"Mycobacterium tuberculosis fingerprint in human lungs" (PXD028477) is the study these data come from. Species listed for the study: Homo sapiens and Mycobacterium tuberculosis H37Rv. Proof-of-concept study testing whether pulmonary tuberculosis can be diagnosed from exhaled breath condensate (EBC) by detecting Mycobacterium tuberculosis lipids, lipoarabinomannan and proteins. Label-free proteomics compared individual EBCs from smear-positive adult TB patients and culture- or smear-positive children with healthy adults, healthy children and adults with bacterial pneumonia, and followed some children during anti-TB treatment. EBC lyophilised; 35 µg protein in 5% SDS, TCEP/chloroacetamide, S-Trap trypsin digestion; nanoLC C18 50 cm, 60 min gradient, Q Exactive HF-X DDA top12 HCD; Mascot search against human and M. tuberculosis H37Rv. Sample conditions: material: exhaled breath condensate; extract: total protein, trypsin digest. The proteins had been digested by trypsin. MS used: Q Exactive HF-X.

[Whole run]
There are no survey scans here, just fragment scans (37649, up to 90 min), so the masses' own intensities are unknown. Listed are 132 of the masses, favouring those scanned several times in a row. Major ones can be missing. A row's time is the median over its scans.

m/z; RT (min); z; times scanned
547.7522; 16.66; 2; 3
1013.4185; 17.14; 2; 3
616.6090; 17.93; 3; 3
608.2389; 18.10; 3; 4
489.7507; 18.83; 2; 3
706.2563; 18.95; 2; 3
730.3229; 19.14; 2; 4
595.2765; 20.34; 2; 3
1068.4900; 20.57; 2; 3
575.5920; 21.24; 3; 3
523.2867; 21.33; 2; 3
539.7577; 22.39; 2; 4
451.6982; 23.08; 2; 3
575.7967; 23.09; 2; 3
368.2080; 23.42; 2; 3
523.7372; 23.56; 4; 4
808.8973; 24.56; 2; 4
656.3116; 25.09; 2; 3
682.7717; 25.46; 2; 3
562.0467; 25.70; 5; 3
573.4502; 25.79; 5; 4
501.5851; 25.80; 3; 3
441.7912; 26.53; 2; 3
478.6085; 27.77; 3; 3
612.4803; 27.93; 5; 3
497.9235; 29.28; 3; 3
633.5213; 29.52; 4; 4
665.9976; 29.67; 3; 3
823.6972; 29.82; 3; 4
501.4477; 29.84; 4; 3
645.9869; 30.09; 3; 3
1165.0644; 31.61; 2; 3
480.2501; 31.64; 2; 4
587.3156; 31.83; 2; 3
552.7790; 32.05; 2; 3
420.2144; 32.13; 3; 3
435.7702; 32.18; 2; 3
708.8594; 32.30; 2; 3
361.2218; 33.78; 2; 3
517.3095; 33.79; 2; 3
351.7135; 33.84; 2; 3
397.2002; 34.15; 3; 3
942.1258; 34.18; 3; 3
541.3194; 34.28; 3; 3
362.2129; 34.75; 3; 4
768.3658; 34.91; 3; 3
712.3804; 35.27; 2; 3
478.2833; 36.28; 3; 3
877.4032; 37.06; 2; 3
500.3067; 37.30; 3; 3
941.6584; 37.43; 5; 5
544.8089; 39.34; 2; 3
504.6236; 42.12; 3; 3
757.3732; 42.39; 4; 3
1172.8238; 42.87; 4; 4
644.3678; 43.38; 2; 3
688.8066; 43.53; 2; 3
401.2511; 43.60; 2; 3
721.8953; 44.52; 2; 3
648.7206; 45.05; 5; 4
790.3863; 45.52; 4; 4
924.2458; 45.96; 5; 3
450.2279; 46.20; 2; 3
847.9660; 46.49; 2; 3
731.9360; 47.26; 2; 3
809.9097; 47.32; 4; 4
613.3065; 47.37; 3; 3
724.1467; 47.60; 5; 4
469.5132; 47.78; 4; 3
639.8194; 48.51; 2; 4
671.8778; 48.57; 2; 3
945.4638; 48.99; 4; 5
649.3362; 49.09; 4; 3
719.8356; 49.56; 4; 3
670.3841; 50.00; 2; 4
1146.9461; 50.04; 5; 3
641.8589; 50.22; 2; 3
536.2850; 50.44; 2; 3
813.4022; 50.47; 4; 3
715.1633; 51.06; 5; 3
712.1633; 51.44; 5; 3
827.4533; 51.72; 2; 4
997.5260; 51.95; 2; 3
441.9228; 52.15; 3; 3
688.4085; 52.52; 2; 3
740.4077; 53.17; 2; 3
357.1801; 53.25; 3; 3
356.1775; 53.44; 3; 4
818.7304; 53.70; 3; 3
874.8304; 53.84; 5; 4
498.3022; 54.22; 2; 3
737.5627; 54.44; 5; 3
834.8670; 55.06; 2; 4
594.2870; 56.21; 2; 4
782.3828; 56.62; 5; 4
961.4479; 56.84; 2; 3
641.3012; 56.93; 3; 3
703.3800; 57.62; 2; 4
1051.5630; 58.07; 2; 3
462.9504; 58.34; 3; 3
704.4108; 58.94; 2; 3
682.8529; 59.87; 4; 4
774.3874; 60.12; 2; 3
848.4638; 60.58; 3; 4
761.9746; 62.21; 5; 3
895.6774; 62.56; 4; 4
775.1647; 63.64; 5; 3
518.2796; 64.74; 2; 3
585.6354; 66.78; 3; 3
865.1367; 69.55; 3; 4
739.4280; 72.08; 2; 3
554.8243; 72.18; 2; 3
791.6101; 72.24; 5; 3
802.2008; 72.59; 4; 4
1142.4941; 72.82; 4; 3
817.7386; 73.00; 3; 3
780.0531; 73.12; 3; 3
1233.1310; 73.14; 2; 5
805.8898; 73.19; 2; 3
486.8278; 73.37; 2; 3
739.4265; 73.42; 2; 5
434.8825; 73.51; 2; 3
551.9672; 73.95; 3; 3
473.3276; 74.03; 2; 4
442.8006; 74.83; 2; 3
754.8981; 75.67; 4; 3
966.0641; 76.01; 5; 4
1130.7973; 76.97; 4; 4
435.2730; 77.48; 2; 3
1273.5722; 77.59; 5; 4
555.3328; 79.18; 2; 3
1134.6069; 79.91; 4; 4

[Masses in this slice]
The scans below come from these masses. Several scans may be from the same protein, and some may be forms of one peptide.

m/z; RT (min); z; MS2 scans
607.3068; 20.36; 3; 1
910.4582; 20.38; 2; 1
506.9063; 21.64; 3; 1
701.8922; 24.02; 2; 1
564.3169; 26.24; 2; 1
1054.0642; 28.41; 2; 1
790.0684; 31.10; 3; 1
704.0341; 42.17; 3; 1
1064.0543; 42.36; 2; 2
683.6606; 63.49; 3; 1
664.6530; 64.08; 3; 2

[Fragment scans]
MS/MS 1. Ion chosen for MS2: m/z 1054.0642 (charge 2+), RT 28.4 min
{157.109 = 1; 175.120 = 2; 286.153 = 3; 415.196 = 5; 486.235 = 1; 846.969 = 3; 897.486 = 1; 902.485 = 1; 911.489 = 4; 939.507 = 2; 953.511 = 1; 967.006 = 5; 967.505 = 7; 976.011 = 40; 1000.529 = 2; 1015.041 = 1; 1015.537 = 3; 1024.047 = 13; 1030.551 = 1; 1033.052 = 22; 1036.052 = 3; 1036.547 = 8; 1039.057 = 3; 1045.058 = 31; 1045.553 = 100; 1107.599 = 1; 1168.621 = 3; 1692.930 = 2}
Match: REEAPSLRPAPPPISGGGYR
Chance of being right: 0.90
Source protein: Fibrinogen beta chain (FGB, P02675)
Peaks accounted for:
{157.109 = 1 y1-H2O+; 175.120 = 2 y1+; 286.153 = 3 b2+; 415.196 = 5 b3+; 486.235 = 1 b4+; 846.969 = 3 y17++; 897.486 = 1 unassigned; 902.485 = 1 y18-H2O++; 911.489 = 4 y18++; 939.507 = 2 b8+; 953.511 = 1 unassigned; 967.006 = 5 b19++; 967.505 = 7 y19-NH3++; 976.011 = 40 y19++; 1000.529 = 2 y10+; 1015.041 = 1 unassigned; 1015.537 = 3 unassigned; 1024.047 = 13 unassigned; 1030.551 = 1 unassigned; 1033.052 = 22 unassigned; 1036.052 = 3 unassigned; 1036.547 = 8 unassigned; 1039.057 = 3 unassigned; 1045.058 = 31 p-H2O++; 1045.553 = 100 p-NH3++; 1107.599 = 1 b10+; 1168.621 = 3 y12+; 1692.930 = 2 y17+}

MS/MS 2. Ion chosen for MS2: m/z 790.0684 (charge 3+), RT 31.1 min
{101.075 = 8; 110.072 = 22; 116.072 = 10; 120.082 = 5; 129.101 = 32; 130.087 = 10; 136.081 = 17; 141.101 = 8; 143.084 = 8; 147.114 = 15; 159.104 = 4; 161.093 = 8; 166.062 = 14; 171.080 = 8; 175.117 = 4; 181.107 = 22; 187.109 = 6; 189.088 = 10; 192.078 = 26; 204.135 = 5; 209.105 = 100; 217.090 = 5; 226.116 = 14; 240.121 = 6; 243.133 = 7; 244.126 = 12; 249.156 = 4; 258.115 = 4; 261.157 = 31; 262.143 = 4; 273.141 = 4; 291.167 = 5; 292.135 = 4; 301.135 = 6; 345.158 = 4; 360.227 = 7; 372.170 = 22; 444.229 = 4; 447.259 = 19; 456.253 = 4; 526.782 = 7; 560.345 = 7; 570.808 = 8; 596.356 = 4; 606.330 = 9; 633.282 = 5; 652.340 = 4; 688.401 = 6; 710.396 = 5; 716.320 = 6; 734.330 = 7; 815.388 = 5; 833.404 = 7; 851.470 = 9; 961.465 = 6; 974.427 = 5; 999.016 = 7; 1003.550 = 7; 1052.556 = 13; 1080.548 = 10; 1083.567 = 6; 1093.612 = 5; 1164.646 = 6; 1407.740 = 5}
Match: AHYGGFTVQNEANKYQISVNK
Chance of being right: 0.99
Source protein: Fibrinogen beta chain (FGB, P02675)
Peaks accounted for:
{101.075 = 8 unassigned; 110.072 = 22 imm. H; 116.072 = 10 unassigned; 120.082 = 5 imm. F; 129.101 = 32 unassigned; 130.087 = 10 y1-NH3+; 136.081 = 17 unassigned; 141.101 = 8 unassigned; 143.084 = 8 unassigned; 147.114 = 15 y1+; 159.104 = 4 unassigned; 161.093 = 8 unassigned; 166.062 = 14 unassigned; 171.080 = 8 unassigned; 175.117 = 4 unassigned; 181.107 = 22 a2+; 187.109 = 6 internal SV; 189.088 = 10 unassigned; 192.078 = 26 unassigned; 204.135 = 5 unassigned; 209.105 = 100 b2+; 217.090 = 5 unassigned; 226.116 = 14 unassigned; 240.121 = 6 unassigned; 243.133 = 7 unassigned; 244.126 = 12 unassigned; 249.156 = 4 unassigned; 258.115 = 4 unassigned; 261.157 = 31 y2+; 262.143 = 4 unassigned; 273.141 = 4 unassigned; 291.167 = 5 unassigned; 292.135 = 4 unassigned; 301.135 = 6 unassigned; 345.158 = 4 unassigned; 360.227 = 7 y3+; 372.170 = 22 b3+; 444.229 = 4 unassigned; 447.259 = 19 y4+; 456.253 = 4 unassigned; 526.782 = 7 unassigned; 560.345 = 7 y5+; 570.808 = 8 unassigned; 596.356 = 4 unassigned; 606.330 = 9 unassigned; 633.282 = 5 b6+; 652.340 = 4 unassigned; 688.401 = 6 y6+; 710.396 = 5 unassigned; 716.320 = 6 b7-H2O+; 734.330 = 7 b7+; 815.388 = 5 b8-H2O+; 833.404 = 7 b8+; 851.470 = 9 y7+; 961.465 = 6 b9+; 974.427 = 5 unassigned; 999.016 = 7 y18++; 1003.550 = 7 unassigned; 1052.556 = 13 unassigned; 1080.548 = 10 y19++; 1083.567 = 6 unassigned; 1093.612 = 5 y9+; 1164.646 = 6 y10+; 1407.740 = 5 y12+}

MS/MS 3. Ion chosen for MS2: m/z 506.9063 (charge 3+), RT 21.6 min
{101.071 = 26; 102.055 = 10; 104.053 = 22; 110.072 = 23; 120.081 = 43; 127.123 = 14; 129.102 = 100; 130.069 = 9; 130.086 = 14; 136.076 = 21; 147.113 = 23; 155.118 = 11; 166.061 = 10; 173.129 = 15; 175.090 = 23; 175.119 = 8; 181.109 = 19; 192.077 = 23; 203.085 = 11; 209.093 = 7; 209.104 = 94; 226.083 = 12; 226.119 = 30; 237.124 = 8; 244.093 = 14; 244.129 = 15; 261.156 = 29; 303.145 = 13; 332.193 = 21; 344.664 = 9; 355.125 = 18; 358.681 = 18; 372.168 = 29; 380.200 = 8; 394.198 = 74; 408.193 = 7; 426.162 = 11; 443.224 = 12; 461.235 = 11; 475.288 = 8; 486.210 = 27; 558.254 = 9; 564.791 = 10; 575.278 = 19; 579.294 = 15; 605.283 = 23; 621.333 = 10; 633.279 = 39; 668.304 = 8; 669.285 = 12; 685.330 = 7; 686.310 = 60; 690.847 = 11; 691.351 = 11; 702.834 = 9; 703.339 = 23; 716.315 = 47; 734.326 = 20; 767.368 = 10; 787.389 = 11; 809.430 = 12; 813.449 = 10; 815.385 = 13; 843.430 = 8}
Compared with scan 2, the neutral mass is about 849.49 Da lighter. Recurring here: that scan's b2+, b3+, b6+, b7+, y1+ and y2+.
Match: AHYGGFTVQ(-17.03)NEANK
Chance of being right: 0.70
Next best: AHYGGFTVQN(-17.03)EANK [0.05]
Too few site-determining ions to place the modification firmly.
Source protein: Fibrinogen beta chain (FGB, P02675), if the peptide is right
Peaks accounted for, taking the likeliest candidate:
{101.071 = 26 unassigned; 102.055 = 10 imm. E; 104.053 = 22 unassigned; 110.072 = 23 imm. H; 120.081 = 43 imm. F; 127.123 = 14 unassigned; 129.102 = 100 y1-H2O+; 130.069 = 9 unassigned; 130.086 = 14 y1-NH3+; 136.076 = 21 imm. Y; 147.113 = 23 y1+; 155.118 = 11 unassigned; 166.061 = 10 unassigned; 173.129 = 15 unassigned; 175.090 = 23 unassigned; 175.119 = 8 unassigned; 181.109 = 19 a2+; 192.077 = 23 unassigned; 203.085 = 11 unassigned; 209.093 = 7 unassigned; 209.104 = 94 b2+; 226.083 = 12 internal Q(-17.03)N; 226.119 = 30 unassigned; 237.124 = 8 unassigned; 244.093 = 14 internal NE; 244.129 = 15 y2-NH3+; 261.156 = 29 y2+; 303.145 = 13 unassigned; 332.193 = 21 y3+; 344.664 = 9 unassigned; 355.125 = 18 internal Q(-17.03)NE; 358.681 = 18 unassigned; 372.168 = 29 b3+; 380.200 = 8 unassigned; 394.198 = 74 unassigned; 408.193 = 7 b8-H2O++; 426.162 = 11 internal Q(-17.03)NEA; 443.224 = 12 y4-H2O+; 461.235 = 11 y4+; 475.288 = 8 unassigned; 486.210 = 27 b5+; 558.254 = 9 y5-NH3+; 564.791 = 10 unassigned; 575.278 = 19 y5+; 579.294 = 15 unassigned; 605.283 = 23 a6+; 621.333 = 10 unassigned; 633.279 = 39 b6+; 668.304 = 8 y6-H2O+; 669.285 = 12 y6-NH3+; 685.330 = 7 unassigned; 686.310 = 60 y6+; 690.847 = 11 unassigned; 691.351 = 11 unassigned; 702.834 = 9 unassigned; 703.339 = 23 unassigned; 716.315 = 47 b7-H2O+; 734.326 = 20 b7+; 767.368 = 10 y7-H2O+; 787.389 = 11 unassigned; 809.430 = 12 unassigned; 813.449 = 10 unassigned; 815.385 = 13 b8-H2O+; 843.430 = 8 unassigned}

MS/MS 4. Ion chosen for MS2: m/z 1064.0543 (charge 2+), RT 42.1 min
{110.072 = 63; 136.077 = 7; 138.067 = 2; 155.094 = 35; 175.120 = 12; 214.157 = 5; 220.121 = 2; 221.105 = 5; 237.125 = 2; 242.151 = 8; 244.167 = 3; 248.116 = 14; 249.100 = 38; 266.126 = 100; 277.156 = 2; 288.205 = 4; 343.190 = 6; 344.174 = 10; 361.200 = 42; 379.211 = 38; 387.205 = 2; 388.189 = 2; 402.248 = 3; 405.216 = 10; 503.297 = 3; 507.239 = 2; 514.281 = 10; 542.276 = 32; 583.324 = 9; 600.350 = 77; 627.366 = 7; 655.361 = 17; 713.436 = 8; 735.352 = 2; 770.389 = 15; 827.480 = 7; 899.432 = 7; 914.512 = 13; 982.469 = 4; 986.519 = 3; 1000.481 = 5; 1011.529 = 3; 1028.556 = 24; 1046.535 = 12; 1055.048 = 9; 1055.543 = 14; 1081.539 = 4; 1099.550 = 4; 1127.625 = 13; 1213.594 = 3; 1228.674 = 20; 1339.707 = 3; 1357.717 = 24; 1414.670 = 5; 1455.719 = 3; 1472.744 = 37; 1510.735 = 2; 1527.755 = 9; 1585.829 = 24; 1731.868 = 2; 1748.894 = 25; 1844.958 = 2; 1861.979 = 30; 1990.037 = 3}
Match: HQLYIDETVNSNIPTNLR
Chance of being right: 0.99
Source protein: Fibrinogen beta chain (FGB, P02675)
Peaks accounted for:
{110.072 = 63 imm. H; 136.077 = 7 imm. Y; 138.067 = 2 unassigned; 155.094 = 35 unassigned; 175.120 = 12 y1+; 214.157 = 5 internal QL-CO; 220.121 = 2 unassigned; 221.105 = 5 unassigned; 237.125 = 2 unassigned; 242.151 = 8 internal QL; 244.167 = 3 unassigned; 248.116 = 14 b2-H2O+; 249.100 = 38 b2-NH3+; 266.126 = 100 b2+; 277.156 = 2 internal LY; 288.205 = 4 y2+; 343.190 = 6 unassigned; 344.174 = 10 unassigned; 361.200 = 42 b3-H2O+; 379.211 = 38 b3+; 387.205 = 2 unassigned; 388.189 = 2 unassigned; 402.248 = 3 y3+; 405.216 = 10 internal QLY; 503.297 = 3 y4+; 507.239 = 2 unassigned; 514.281 = 10 a4+; 542.276 = 32 b4+; 583.324 = 9 y5-NH3+; 600.350 = 77 y5+; 627.366 = 7 a5+; 655.361 = 17 b5+; 713.436 = 8 y6+; 735.352 = 2 unassigned; 770.389 = 15 b6+; 827.480 = 7 y7+; 899.432 = 7 b7+; 914.512 = 13 y8+; 982.469 = 4 b8-H2O+; 986.519 = 3 y17-H2O++; 1000.481 = 5 b8+; 1011.529 = 3 y9-NH3+; 1028.556 = 24 y9+; 1046.535 = 12 unassigned; 1055.048 = 9 p-H2O++; 1055.543 = 14 p-NH3++; 1081.539 = 4 b9-H2O+; 1099.550 = 4 b9+; 1127.625 = 13 y10+; 1213.594 = 3 b10+; 1228.674 = 20 y11+; 1339.707 = 3 y12-H2O+; 1357.717 = 24 y12+; 1414.670 = 5 b12+; 1455.719 = 3 y13-NH3+; 1472.744 = 37 y13+; 1510.735 = 2 b13-NH3+; 1527.755 = 9 b13+; 1585.829 = 24 y14+; 1731.868 = 2 y15-NH3+; 1748.894 = 25 y15+; 1844.958 = 2 y16-NH3+; 1861.979 = 30 y16+; 1990.037 = 3 y17+}

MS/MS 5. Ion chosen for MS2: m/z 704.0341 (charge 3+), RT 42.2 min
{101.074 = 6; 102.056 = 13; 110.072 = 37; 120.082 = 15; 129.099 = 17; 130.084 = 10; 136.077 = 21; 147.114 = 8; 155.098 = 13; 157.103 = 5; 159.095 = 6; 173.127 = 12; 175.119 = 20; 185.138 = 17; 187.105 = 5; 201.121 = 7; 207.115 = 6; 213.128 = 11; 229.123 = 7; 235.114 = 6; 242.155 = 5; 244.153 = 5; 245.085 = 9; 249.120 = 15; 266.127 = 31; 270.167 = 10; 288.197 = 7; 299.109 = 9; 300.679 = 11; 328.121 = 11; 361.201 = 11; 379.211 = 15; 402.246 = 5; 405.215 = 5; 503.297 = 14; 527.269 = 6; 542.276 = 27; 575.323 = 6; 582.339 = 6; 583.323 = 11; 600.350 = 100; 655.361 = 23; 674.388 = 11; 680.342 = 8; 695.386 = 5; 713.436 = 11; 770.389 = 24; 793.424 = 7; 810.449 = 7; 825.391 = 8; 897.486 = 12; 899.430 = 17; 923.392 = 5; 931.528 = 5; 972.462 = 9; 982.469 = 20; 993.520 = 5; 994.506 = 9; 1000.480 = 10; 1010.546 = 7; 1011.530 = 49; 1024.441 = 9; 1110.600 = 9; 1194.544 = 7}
Against scan 4, this peptide measures about 17.01 Da lighter. Recurring here: that scan's b6+, b7+, b8+, y1+, y3+, y4+, y5+ and y6+. Shifted by that mass: that scan's y7+ to 810.449, y8+ to 897.486, y9+ to 1011.530, y10+ to 1110.600.
Match: HQLYIDETVNSN(-17.03)IPTNLR
Chance of being right: 0.75
Source protein: Fibrinogen beta chain (FGB, P02675), if the peptide is right
Peaks accounted for:
{101.074 = 6 unassigned; 102.056 = 13 imm. E; 110.072 = 37 imm. H; 120.082 = 15 unassigned; 129.099 = 17 unassigned; 130.084 = 10 unassigned; 136.077 = 21 imm. Y; 147.114 = 8 unassigned; 155.098 = 13 unassigned; 157.103 = 5 unassigned; 159.095 = 6 unassigned; 173.127 = 12 unassigned; 175.119 = 20 y1+; 185.138 = 17 unassigned; 187.105 = 5 unassigned; 201.121 = 7 unassigned; 207.115 = 6 unassigned; 213.128 = 11 unassigned; 229.123 = 7 unassigned; 235.114 = 6 unassigned; 242.155 = 5 unassigned; 244.153 = 5 unassigned; 245.085 = 9 unassigned; 249.120 = 15 unassigned; 266.127 = 31 b2+; 270.167 = 10 unassigned; 288.197 = 7 unassigned; 299.109 = 9 unassigned; 300.679 = 11 y5++; 328.121 = 11 unassigned; 361.201 = 11 b3-H2O+; 379.211 = 15 b3+; 402.246 = 5 y3+; 405.215 = 5 internal QLY; 503.297 = 14 y4+; 527.269 = 6 unassigned; 542.276 = 27 b4+; 575.323 = 6 unassigned; 582.339 = 6 y5-H2O+; 583.323 = 11 y5-NH3+; 600.350 = 100 y5+; 655.361 = 23 b5+; 674.388 = 11 unassigned; 680.342 = 8 unassigned; 695.386 = 5 unassigned; 713.436 = 11 y6+; 770.389 = 24 b6+; 793.424 = 7 y7-NH3+; 810.449 = 7 y7+; 825.391 = 8 unassigned; 897.486 = 12 y8+; 899.430 = 17 b7+; 923.392 = 5 unassigned; 931.528 = 5 unassigned; 972.462 = 9 unassigned; 982.469 = 20 b8-H2O+; 993.520 = 5 y9-H2O+; 994.506 = 9 y9-NH3+; 1000.480 = 10 b8+; 1010.546 = 7 unassigned; 1011.530 = 49 y9+; 1024.441 = 9 unassigned; 1110.600 = 9 y10+; 1194.544 = 7 unassigned}

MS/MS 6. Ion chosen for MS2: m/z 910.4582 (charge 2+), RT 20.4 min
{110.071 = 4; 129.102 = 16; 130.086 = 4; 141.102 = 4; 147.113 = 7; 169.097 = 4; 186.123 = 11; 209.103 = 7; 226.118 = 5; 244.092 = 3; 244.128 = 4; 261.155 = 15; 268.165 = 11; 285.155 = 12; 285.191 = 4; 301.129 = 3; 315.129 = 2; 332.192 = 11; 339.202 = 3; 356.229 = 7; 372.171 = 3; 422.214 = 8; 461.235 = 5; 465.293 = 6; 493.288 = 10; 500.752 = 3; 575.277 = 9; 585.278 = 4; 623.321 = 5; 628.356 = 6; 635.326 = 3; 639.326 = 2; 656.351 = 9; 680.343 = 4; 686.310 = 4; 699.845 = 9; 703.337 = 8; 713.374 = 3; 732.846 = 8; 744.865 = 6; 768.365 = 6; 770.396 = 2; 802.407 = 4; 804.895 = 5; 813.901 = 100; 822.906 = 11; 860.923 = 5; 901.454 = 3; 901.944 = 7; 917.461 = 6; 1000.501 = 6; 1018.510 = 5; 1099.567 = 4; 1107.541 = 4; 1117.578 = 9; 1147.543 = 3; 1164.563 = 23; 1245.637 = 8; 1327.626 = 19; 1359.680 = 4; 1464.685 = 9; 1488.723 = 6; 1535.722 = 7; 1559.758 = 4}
Match: VK(+57.02)AHYGGFTVQNEANK
Chance of being right: 0.75
Source protein: Fibrinogen beta chain (FGB, P02675), if the peptide is right
Peaks accounted for:
{110.071 = 4 imm. H; 129.102 = 16 y1-H2O+; 130.086 = 4 y1-NH3+; 141.102 = 4 unassigned; 147.113 = 7 y1+; 169.097 = 4 unassigned; 186.123 = 11 unassigned; 209.103 = 7 internal AH; 226.118 = 5 unassigned; 244.092 = 3 internal NE; 244.128 = 4 y2-NH3+; 261.155 = 15 y2+; 268.165 = 11 b2-NH3+; 285.155 = 12 unassigned; 285.191 = 4 b2+; 301.129 = 3 internal HY; 315.129 = 2 internal NEA; 332.192 = 11 y3+; 339.202 = 3 b3-NH3+; 356.229 = 7 b3+; 372.171 = 3 unassigned; 422.214 = 8 unassigned; 461.235 = 5 y4+; 465.293 = 6 a4+; 493.288 = 10 b4+; 500.752 = 3 b9-H2O++; 575.277 = 9 y5+; 585.278 = 4 unassigned; 623.321 = 5 b11++; 628.356 = 6 a5+; 635.326 = 3 unassigned; 639.326 = 2 b5-NH3+; 656.351 = 9 b5+; 680.343 = 4 b12++; 686.310 = 4 y6-NH3+; 699.845 = 9 unassigned; 703.337 = 8 y6+; 713.374 = 3 b6+; 732.846 = 8 y13++; 744.865 = 6 b13++; 768.365 = 6 y14++; 770.396 = 2 b7+; 802.407 = 4 y7+; 804.895 = 5 unassigned; 813.901 = 100 unassigned; 822.906 = 11 unassigned; 860.923 = 5 y15++; 901.454 = 3 p-H2O++; 901.944 = 7 p-NH3++; 917.461 = 6 b8+; 1000.501 = 6 b9-H2O+; 1018.510 = 5 b9+; 1099.567 = 4 b10-H2O+; 1107.541 = 4 y10+; 1117.578 = 9 b10+; 1147.543 = 3 y11-NH3+; 1164.563 = 23 y11+; 1245.637 = 8 b11+; 1327.626 = 19 y12+; 1359.680 = 4 b12+; 1464.685 = 9 y13+; 1488.723 = 6 b13+; 1535.722 = 7 y14+; 1559.758 = 4 b14+}

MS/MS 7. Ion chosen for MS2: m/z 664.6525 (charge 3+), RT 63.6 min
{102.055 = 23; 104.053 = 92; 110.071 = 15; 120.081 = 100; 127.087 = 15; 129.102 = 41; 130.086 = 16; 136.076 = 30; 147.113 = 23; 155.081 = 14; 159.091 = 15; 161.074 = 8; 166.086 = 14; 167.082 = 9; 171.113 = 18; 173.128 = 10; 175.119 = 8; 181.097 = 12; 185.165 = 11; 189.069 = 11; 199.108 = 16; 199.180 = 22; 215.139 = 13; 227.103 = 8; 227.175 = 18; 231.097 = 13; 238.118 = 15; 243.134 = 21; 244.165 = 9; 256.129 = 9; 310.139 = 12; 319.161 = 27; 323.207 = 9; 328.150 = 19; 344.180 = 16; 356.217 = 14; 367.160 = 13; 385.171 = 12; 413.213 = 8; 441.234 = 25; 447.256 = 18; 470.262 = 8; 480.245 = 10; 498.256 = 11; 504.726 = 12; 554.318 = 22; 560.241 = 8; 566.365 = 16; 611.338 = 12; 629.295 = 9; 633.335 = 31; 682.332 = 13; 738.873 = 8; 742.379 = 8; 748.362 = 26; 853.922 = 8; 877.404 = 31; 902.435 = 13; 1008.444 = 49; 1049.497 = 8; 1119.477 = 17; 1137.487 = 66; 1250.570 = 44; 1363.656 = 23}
Match: MGPTELLIEMEDWKGDK
Chance of being right: 0.99
Source protein: Fibrinogen beta chain (FGB, P02675)
Peaks accounted for:
{102.055 = 23 imm. E; 104.053 = 92 imm. M; 110.071 = 15 unassigned; 120.081 = 100 unassigned; 127.087 = 15 internal GP-CO; 129.102 = 41 y1-H2O+; 130.086 = 16 y1-NH3+; 136.076 = 30 unassigned; 147.113 = 23 y1+; 155.081 = 14 internal GP; 159.091 = 15 imm. W; 161.074 = 8 a2+; 166.086 = 14 unassigned; 167.082 = 9 unassigned; 171.113 = 18 internal PT-CO; 173.128 = 10 unassigned; 175.119 = 8 unassigned; 181.097 = 12 internal PT-H2O; 185.165 = 11 unassigned; 189.069 = 11 b2+; 199.108 = 16 internal PT; 199.180 = 22 internal LL-CO; 215.139 = 13 internal EL-CO; 227.103 = 8 unassigned; 227.175 = 18 internal LL; 231.097 = 13 internal TE; 238.118 = 15 internal GPT-H2O; 243.134 = 21 internal EL; 244.165 = 9 unassigned; 256.129 = 9 internal GPT; 310.139 = 12 internal PTE-H2O; 319.161 = 27 y3+; 323.207 = 9 unassigned; 328.150 = 19 internal PTE; 344.180 = 16 internal TEL; 356.217 = 14 internal ELL; 367.160 = 13 unassigned; 385.171 = 12 internal GPTE; 413.213 = 8 unassigned; 441.234 = 25 internal PTEL; 447.256 = 18 y4+; 470.262 = 8 unassigned; 480.245 = 10 unassigned; 498.256 = 11 unassigned; 504.726 = 12 y8++; 554.318 = 22 internal PTELL; 560.241 = 8 y9-H2O++; 566.365 = 16 unassigned; 611.338 = 12 unassigned; 629.295 = 9 b6+; 633.335 = 31 y5+; 682.332 = 13 y11++; 738.873 = 8 y12++; 742.379 = 8 b7+; 748.362 = 26 y6+; 853.922 = 8 y14++; 877.404 = 31 y7+; 902.435 = 13 unassigned; 1008.444 = 49 y8+; 1049.497 = 8 unassigned; 1119.477 = 17 y9-H2O+; 1137.487 = 66 y9+; 1250.570 = 44 y10+; 1363.656 = 23 y11+}

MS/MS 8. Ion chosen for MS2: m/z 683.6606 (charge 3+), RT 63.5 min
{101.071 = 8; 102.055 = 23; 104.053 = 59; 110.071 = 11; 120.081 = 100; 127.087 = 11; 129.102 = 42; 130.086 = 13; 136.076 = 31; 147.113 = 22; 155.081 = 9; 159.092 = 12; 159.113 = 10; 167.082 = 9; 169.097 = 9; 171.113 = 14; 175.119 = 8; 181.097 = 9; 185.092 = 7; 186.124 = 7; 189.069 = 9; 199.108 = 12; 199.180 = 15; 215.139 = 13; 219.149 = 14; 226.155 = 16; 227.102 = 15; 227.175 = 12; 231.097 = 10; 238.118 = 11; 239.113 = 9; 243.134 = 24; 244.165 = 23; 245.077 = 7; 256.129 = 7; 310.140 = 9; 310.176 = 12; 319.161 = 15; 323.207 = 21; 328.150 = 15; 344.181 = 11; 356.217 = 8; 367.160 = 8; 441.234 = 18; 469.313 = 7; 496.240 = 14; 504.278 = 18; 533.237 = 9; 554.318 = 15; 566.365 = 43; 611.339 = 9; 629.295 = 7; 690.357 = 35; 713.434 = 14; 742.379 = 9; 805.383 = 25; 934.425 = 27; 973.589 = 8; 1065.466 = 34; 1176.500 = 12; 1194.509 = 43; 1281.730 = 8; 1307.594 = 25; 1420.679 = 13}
Compared with scan 7, the neutral mass is about 57.02 Da heavier. Recurring here: scan 7's b2+, b6+, b7+, y1+ and y3+. Shifted by that mass: that scan's y4+ to 504.278, y5+ to 690.357, y6+ to 805.383, y7+ to 934.425, y8+ to 1065.466.
Match: MGPTELLIEMEDWK(+57.02)GDK
Chance of being right: 0.75
Source protein: Fibrinogen beta chain (FGB, P02675), if the peptide is right
Peaks accounted for:
{101.071 = 8 unassigned; 102.055 = 23 imm. E; 104.053 = 59 imm. M; 110.071 = 11 unassigned; 120.081 = 100 unassigned; 127.087 = 11 unassigned; 129.102 = 42 y1-H2O+; 130.086 = 13 y1-NH3+; 136.076 = 31 unassigned; 147.113 = 22 y1+; 155.081 = 9 unassigned; 159.092 = 12 imm. W; 159.113 = 10 unassigned; 167.082 = 9 unassigned; 169.097 = 9 unassigned; 171.113 = 14 unassigned; 175.119 = 8 unassigned; 181.097 = 9 unassigned; 185.092 = 7 unassigned; 186.124 = 7 unassigned; 189.069 = 9 b2+; 199.108 = 12 unassigned; 199.180 = 15 unassigned; 215.139 = 13 unassigned; 219.149 = 14 unassigned; 226.155 = 16 unassigned; 227.102 = 15 unassigned; 227.175 = 12 unassigned; 231.097 = 10 unassigned; 238.118 = 11 internal GPT-H2O; 239.113 = 9 unassigned; 243.134 = 24 unassigned; 244.165 = 23 unassigned; 245.077 = 7 unassigned; 256.129 = 7 internal GPT; 310.140 = 9 internal PTE-H2O; 310.176 = 12 unassigned; 319.161 = 15 y3+; 323.207 = 21 unassigned; 328.150 = 15 internal PTE; 344.181 = 11 internal TEL; 356.217 = 8 internal ELL; 367.160 = 8 unassigned; 441.234 = 18 internal PTEL; 469.313 = 7 unassigned; 496.240 = 14 unassigned; 504.278 = 18 y4+; 533.237 = 9 y8++; 554.318 = 15 internal PTELL; 566.365 = 43 unassigned; 611.339 = 9 unassigned; 629.295 = 7 b6+; 690.357 = 35 y5+; 713.434 = 14 unassigned; 742.379 = 9 b7+; 805.383 = 25 y6+; 934.425 = 27 y7+; 973.589 = 8 unassigned; 1065.466 = 34 y8+; 1176.500 = 12 y9-H2O+; 1194.509 = 43 y9+; 1281.730 = 8 unassigned; 1307.594 = 25 y10+; 1420.679 = 13 y11+}

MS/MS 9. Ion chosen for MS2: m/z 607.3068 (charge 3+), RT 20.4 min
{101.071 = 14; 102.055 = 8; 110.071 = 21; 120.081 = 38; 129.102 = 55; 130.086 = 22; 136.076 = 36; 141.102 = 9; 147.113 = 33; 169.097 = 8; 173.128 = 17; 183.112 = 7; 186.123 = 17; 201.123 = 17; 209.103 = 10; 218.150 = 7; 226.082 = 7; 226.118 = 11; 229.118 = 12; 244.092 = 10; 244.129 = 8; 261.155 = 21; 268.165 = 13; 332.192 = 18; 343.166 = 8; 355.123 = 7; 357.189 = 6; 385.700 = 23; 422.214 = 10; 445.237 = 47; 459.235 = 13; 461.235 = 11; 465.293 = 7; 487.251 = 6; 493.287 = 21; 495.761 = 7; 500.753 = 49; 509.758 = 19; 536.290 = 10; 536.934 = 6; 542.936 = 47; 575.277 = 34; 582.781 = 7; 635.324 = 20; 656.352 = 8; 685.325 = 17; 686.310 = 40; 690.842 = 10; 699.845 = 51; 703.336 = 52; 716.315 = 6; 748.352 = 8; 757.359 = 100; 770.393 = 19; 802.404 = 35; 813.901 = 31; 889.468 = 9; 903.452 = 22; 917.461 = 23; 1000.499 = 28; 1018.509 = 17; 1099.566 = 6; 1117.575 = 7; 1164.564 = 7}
Match: VK(+57.02)AHYGGFTVQNEANK
Chance of being right: 0.45
Next best: (+57.02)-VKAHYGGFTVQNEANK [0.15]; VKAH(+57.02)YGGFTVQNEANK [0.10]
Too few site-determining ions to place the modification firmly.
Source protein: Fibrinogen beta chain (FGB, P02675), if the peptide is right
Peaks accounted for, taking the likeliest candidate:
{101.071 = 14 imm. Q; 102.055 = 8 imm. E; 110.071 = 21 imm. H; 120.081 = 38 imm. F; 129.102 = 55 y1-H2O+; 130.086 = 22 y1-NH3+; 136.076 = 36 imm. Y; 141.102 = 9 unassigned; 147.113 = 33 y1+; 169.097 = 8 unassigned; 173.128 = 17 internal TV-CO; 183.112 = 7 internal TV-H2O; 186.123 = 17 unassigned; 201.123 = 17 internal TV; 209.103 = 10 internal AH; 218.150 = 7 unassigned; 226.082 = 7 internal NE-H2O; 226.118 = 11 unassigned; 229.118 = 12 unassigned; 244.092 = 10 internal NE; 244.129 = 8 y2-NH3+; 261.155 = 21 y2+; 268.165 = 13 b2-NH3+; 332.192 = 18 y3+; 343.166 = 8 y6-H2O++; 355.123 = 7 unassigned; 357.189 = 6 b6++; 385.700 = 23 b7++; 422.214 = 10 unassigned; 445.237 = 47 unassigned; 459.235 = 13 b8++; 461.235 = 11 y4+; 465.293 = 7 a4+; 487.251 = 6 unassigned; 493.287 = 21 b4+; 495.761 = 7 unassigned; 500.753 = 49 b9-H2O++; 509.758 = 19 b9++; 536.290 = 10 unassigned; 536.934 = 6 unassigned; 542.936 = 47 unassigned; 575.277 = 34 y5+; 582.781 = 7 y11++; 635.324 = 20 unassigned; 656.352 = 8 b5+; 685.325 = 17 y6-H2O+; 686.310 = 40 y6-NH3+; 690.842 = 10 unassigned; 699.845 = 51 unassigned; 703.336 = 52 y6+; 716.315 = 6 unassigned; 748.352 = 8 unassigned; 757.359 = 100 unassigned; 770.393 = 19 b7+; 802.404 = 35 y7+; 813.901 = 31 unassigned; 889.468 = 9 a8+; 903.452 = 22 y8+; 917.461 = 23 b8+; 1000.499 = 28 b9-H2O+; 1018.509 = 17 b9+; 1099.566 = 6 b10-H2O+; 1117.575 = 7 b10+; 1164.564 = 7 y11+}

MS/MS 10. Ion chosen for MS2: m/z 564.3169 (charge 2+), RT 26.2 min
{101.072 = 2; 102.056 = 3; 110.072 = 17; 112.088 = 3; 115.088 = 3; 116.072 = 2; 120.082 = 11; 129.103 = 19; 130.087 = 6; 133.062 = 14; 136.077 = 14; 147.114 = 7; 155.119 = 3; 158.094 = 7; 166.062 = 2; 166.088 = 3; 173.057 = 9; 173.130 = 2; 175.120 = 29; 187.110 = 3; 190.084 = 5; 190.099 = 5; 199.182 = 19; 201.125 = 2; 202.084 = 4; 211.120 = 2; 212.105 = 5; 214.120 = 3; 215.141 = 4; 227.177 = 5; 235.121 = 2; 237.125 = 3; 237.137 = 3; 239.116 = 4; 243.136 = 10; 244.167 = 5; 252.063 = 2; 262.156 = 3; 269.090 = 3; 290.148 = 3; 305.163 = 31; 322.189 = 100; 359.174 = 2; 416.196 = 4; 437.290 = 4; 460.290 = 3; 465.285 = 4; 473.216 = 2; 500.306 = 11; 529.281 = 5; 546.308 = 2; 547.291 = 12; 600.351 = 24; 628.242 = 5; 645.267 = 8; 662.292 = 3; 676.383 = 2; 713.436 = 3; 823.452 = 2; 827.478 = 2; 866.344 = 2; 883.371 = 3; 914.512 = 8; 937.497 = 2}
Against scan 4, the neutral mass is about 999.47 Da lighter. Shared peaks include that scan's y1+, y5+, y6+, y7+ and y8+. Moved by the same mass: scan 4's b10+ to 214.120 (b2+ here).
Match: VNSNIPTNLR
Chance of being right: 0.99
Source protein: Fibrinogen beta chain (FGB, P02675)
Peaks accounted for:
{101.072 = 2 unassigned; 102.056 = 3 unassigned; 110.072 = 17 unassigned; 112.088 = 3 imm. R-NH3; 115.088 = 3 unassigned; 116.072 = 2 unassigned; 120.082 = 11 unassigned; 129.103 = 19 unassigned; 130.087 = 6 unassigned; 133.062 = 14 unassigned; 136.077 = 14 unassigned; 147.114 = 7 unassigned; 155.119 = 3 unassigned; 158.094 = 7 y1-NH3+; 166.062 = 2 unassigned; 166.088 = 3 unassigned; 173.057 = 9 unassigned; 173.130 = 2 unassigned; 175.120 = 29 y1+; 187.110 = 3 unassigned; 190.084 = 5 unassigned; 190.099 = 5 unassigned; 199.182 = 19 unassigned; 201.125 = 2 unassigned; 202.084 = 4 unassigned; 211.120 = 2 unassigned; 212.105 = 5 unassigned; 214.120 = 3 b2+; 215.141 = 4 unassigned; 227.177 = 5 unassigned; 235.121 = 2 unassigned; 237.125 = 3 unassigned; 237.137 = 3 unassigned; 239.116 = 4 unassigned; 243.136 = 10 unassigned; 244.167 = 5 unassigned; 252.063 = 2 unassigned; 262.156 = 3 unassigned; 269.090 = 3 unassigned; 290.148 = 3 unassigned; 305.163 = 31 unassigned; 322.189 = 100 unassigned; 359.174 = 2 unassigned; 416.196 = 4 unassigned; 437.290 = 4 unassigned; 460.290 = 3 unassigned; 465.285 = 4 unassigned; 473.216 = 2 unassigned; 500.306 = 11 unassigned; 529.281 = 5 unassigned; 546.308 = 2 unassigned; 547.291 = 12 unassigned; 600.351 = 24 y5+; 628.242 = 5 unassigned; 645.267 = 8 unassigned; 662.292 = 3 unassigned; 676.383 = 2 unassigned; 713.436 = 3 y6+; 823.452 = 2 unassigned; 827.478 = 2 y7+; 866.344 = 2 unassigned; 883.371 = 3 unassigned; 914.512 = 8 y8+; 937.497 = 2 unassigned}

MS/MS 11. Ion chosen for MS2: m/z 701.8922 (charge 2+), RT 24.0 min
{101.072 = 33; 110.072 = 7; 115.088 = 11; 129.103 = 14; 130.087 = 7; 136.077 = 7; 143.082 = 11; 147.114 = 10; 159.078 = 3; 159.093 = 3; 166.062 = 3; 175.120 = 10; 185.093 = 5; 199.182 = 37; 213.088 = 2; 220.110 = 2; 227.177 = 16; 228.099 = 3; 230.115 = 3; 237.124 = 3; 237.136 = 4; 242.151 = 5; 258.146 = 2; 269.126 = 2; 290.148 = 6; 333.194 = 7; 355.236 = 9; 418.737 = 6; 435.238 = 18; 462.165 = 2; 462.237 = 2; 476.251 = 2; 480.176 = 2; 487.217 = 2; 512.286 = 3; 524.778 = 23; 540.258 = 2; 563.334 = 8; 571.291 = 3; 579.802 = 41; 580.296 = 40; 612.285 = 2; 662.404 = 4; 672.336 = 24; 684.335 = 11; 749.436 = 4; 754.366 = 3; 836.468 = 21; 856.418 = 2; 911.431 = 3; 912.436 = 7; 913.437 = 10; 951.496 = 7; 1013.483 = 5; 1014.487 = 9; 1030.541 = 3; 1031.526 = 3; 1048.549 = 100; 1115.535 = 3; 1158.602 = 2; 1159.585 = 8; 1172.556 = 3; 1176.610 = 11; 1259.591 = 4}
Match: LIQPDSSVKPYR
Chance of being right: 0.99
Source protein: Fibrinogen beta chain (FGB, P02675)
Peaks accounted for:
{101.072 = 33 imm. Q; 110.072 = 7 unassigned; 115.088 = 11 unassigned; 129.103 = 14 unassigned; 130.087 = 7 unassigned; 136.077 = 7 imm. Y; 143.082 = 11 unassigned; 147.114 = 10 unassigned; 159.078 = 3 unassigned; 159.093 = 3 unassigned; 166.062 = 3 unassigned; 175.120 = 10 y1+; 185.093 = 5 internal PD-CO; 199.182 = 37 a2+; 213.088 = 2 internal PD; 220.110 = 2 unassigned; 227.177 = 16 b2+; 228.099 = 3 unassigned; 230.115 = 3 unassigned; 237.124 = 3 unassigned; 237.136 = 4 unassigned; 242.151 = 5 internal IQ; 258.146 = 2 unassigned; 269.126 = 2 unassigned; 290.148 = 6 unassigned; 333.194 = 7 unassigned; 355.236 = 9 b3+; 418.737 = 6 y7++; 435.238 = 18 y3+; 462.165 = 2 unassigned; 462.237 = 2 unassigned; 476.251 = 2 y8++; 480.176 = 2 unassigned; 487.217 = 2 unassigned; 512.286 = 3 unassigned; 524.778 = 23 y9++; 540.258 = 2 unassigned; 563.334 = 8 y4+; 571.291 = 3 unassigned; 579.802 = 41 y10-H2O++; 580.296 = 40 y10-NH3++; 612.285 = 2 unassigned; 662.404 = 4 y5+; 672.336 = 24 unassigned; 684.335 = 11 unassigned; 749.436 = 4 y6+; 754.366 = 3 unassigned; 836.468 = 21 y7+; 856.418 = 2 unassigned; 911.431 = 3 unassigned; 912.436 = 7 unassigned; 913.437 = 10 unassigned; 951.496 = 7 y8+; 1013.483 = 5 unassigned; 1014.487 = 9 unassigned; 1030.541 = 3 y9-H2O+; 1031.526 = 3 y9-NH3+; 1048.549 = 100 y9+; 1115.535 = 3 unassigned; 1158.602 = 2 y10-H2O+; 1159.585 = 8 y10-NH3+; 1172.556 = 3 unassigned; 1176.610 = 11 y10+; 1259.591 = 4 unassigned}

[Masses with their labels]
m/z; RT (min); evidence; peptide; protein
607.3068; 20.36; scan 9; VK(+57.02)AHYGGFTVQNEANK (only a guess); FGB, if the peptide is right
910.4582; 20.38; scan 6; VK(+57.02)AHYGGFTVQNEANK (uncertain); FGB, if the peptide is right
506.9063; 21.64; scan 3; AHYGGFTVQ(-17.03)NEANK (uncertain); FGB, if the peptide is right
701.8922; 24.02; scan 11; LIQPDSSVKPYR; FGB
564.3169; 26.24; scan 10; VNSNIPTNLR; FGB
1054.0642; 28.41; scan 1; REEAPSLRPAPPPISGGGYR; FGB
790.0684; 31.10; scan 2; AHYGGFTVQNEANKYQISVNK; FGB
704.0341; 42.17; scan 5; HQLYIDETVNSN(-17.03)IPTNLR (uncertain); FGB, if the peptide is right
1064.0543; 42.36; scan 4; HQLYIDETVNSNIPTNLR; FGB
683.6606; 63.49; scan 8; MGPTELLIEMEDWK(+57.02)GDK (uncertain); FGB, if the peptide is right
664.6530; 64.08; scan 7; MGPTELLIEMEDWKGDK; FGB

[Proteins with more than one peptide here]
- Scans 1, 2, 4, 7, 10 and 11: 6 peptides of Fibrinogen beta chain (FGB, P02675). These scans cover residues 53-72, 179-196, 256-267, 335-351 and 354-374 of its 491 residues. Scans 3, 5, 6, 8 and 9 may belong here too.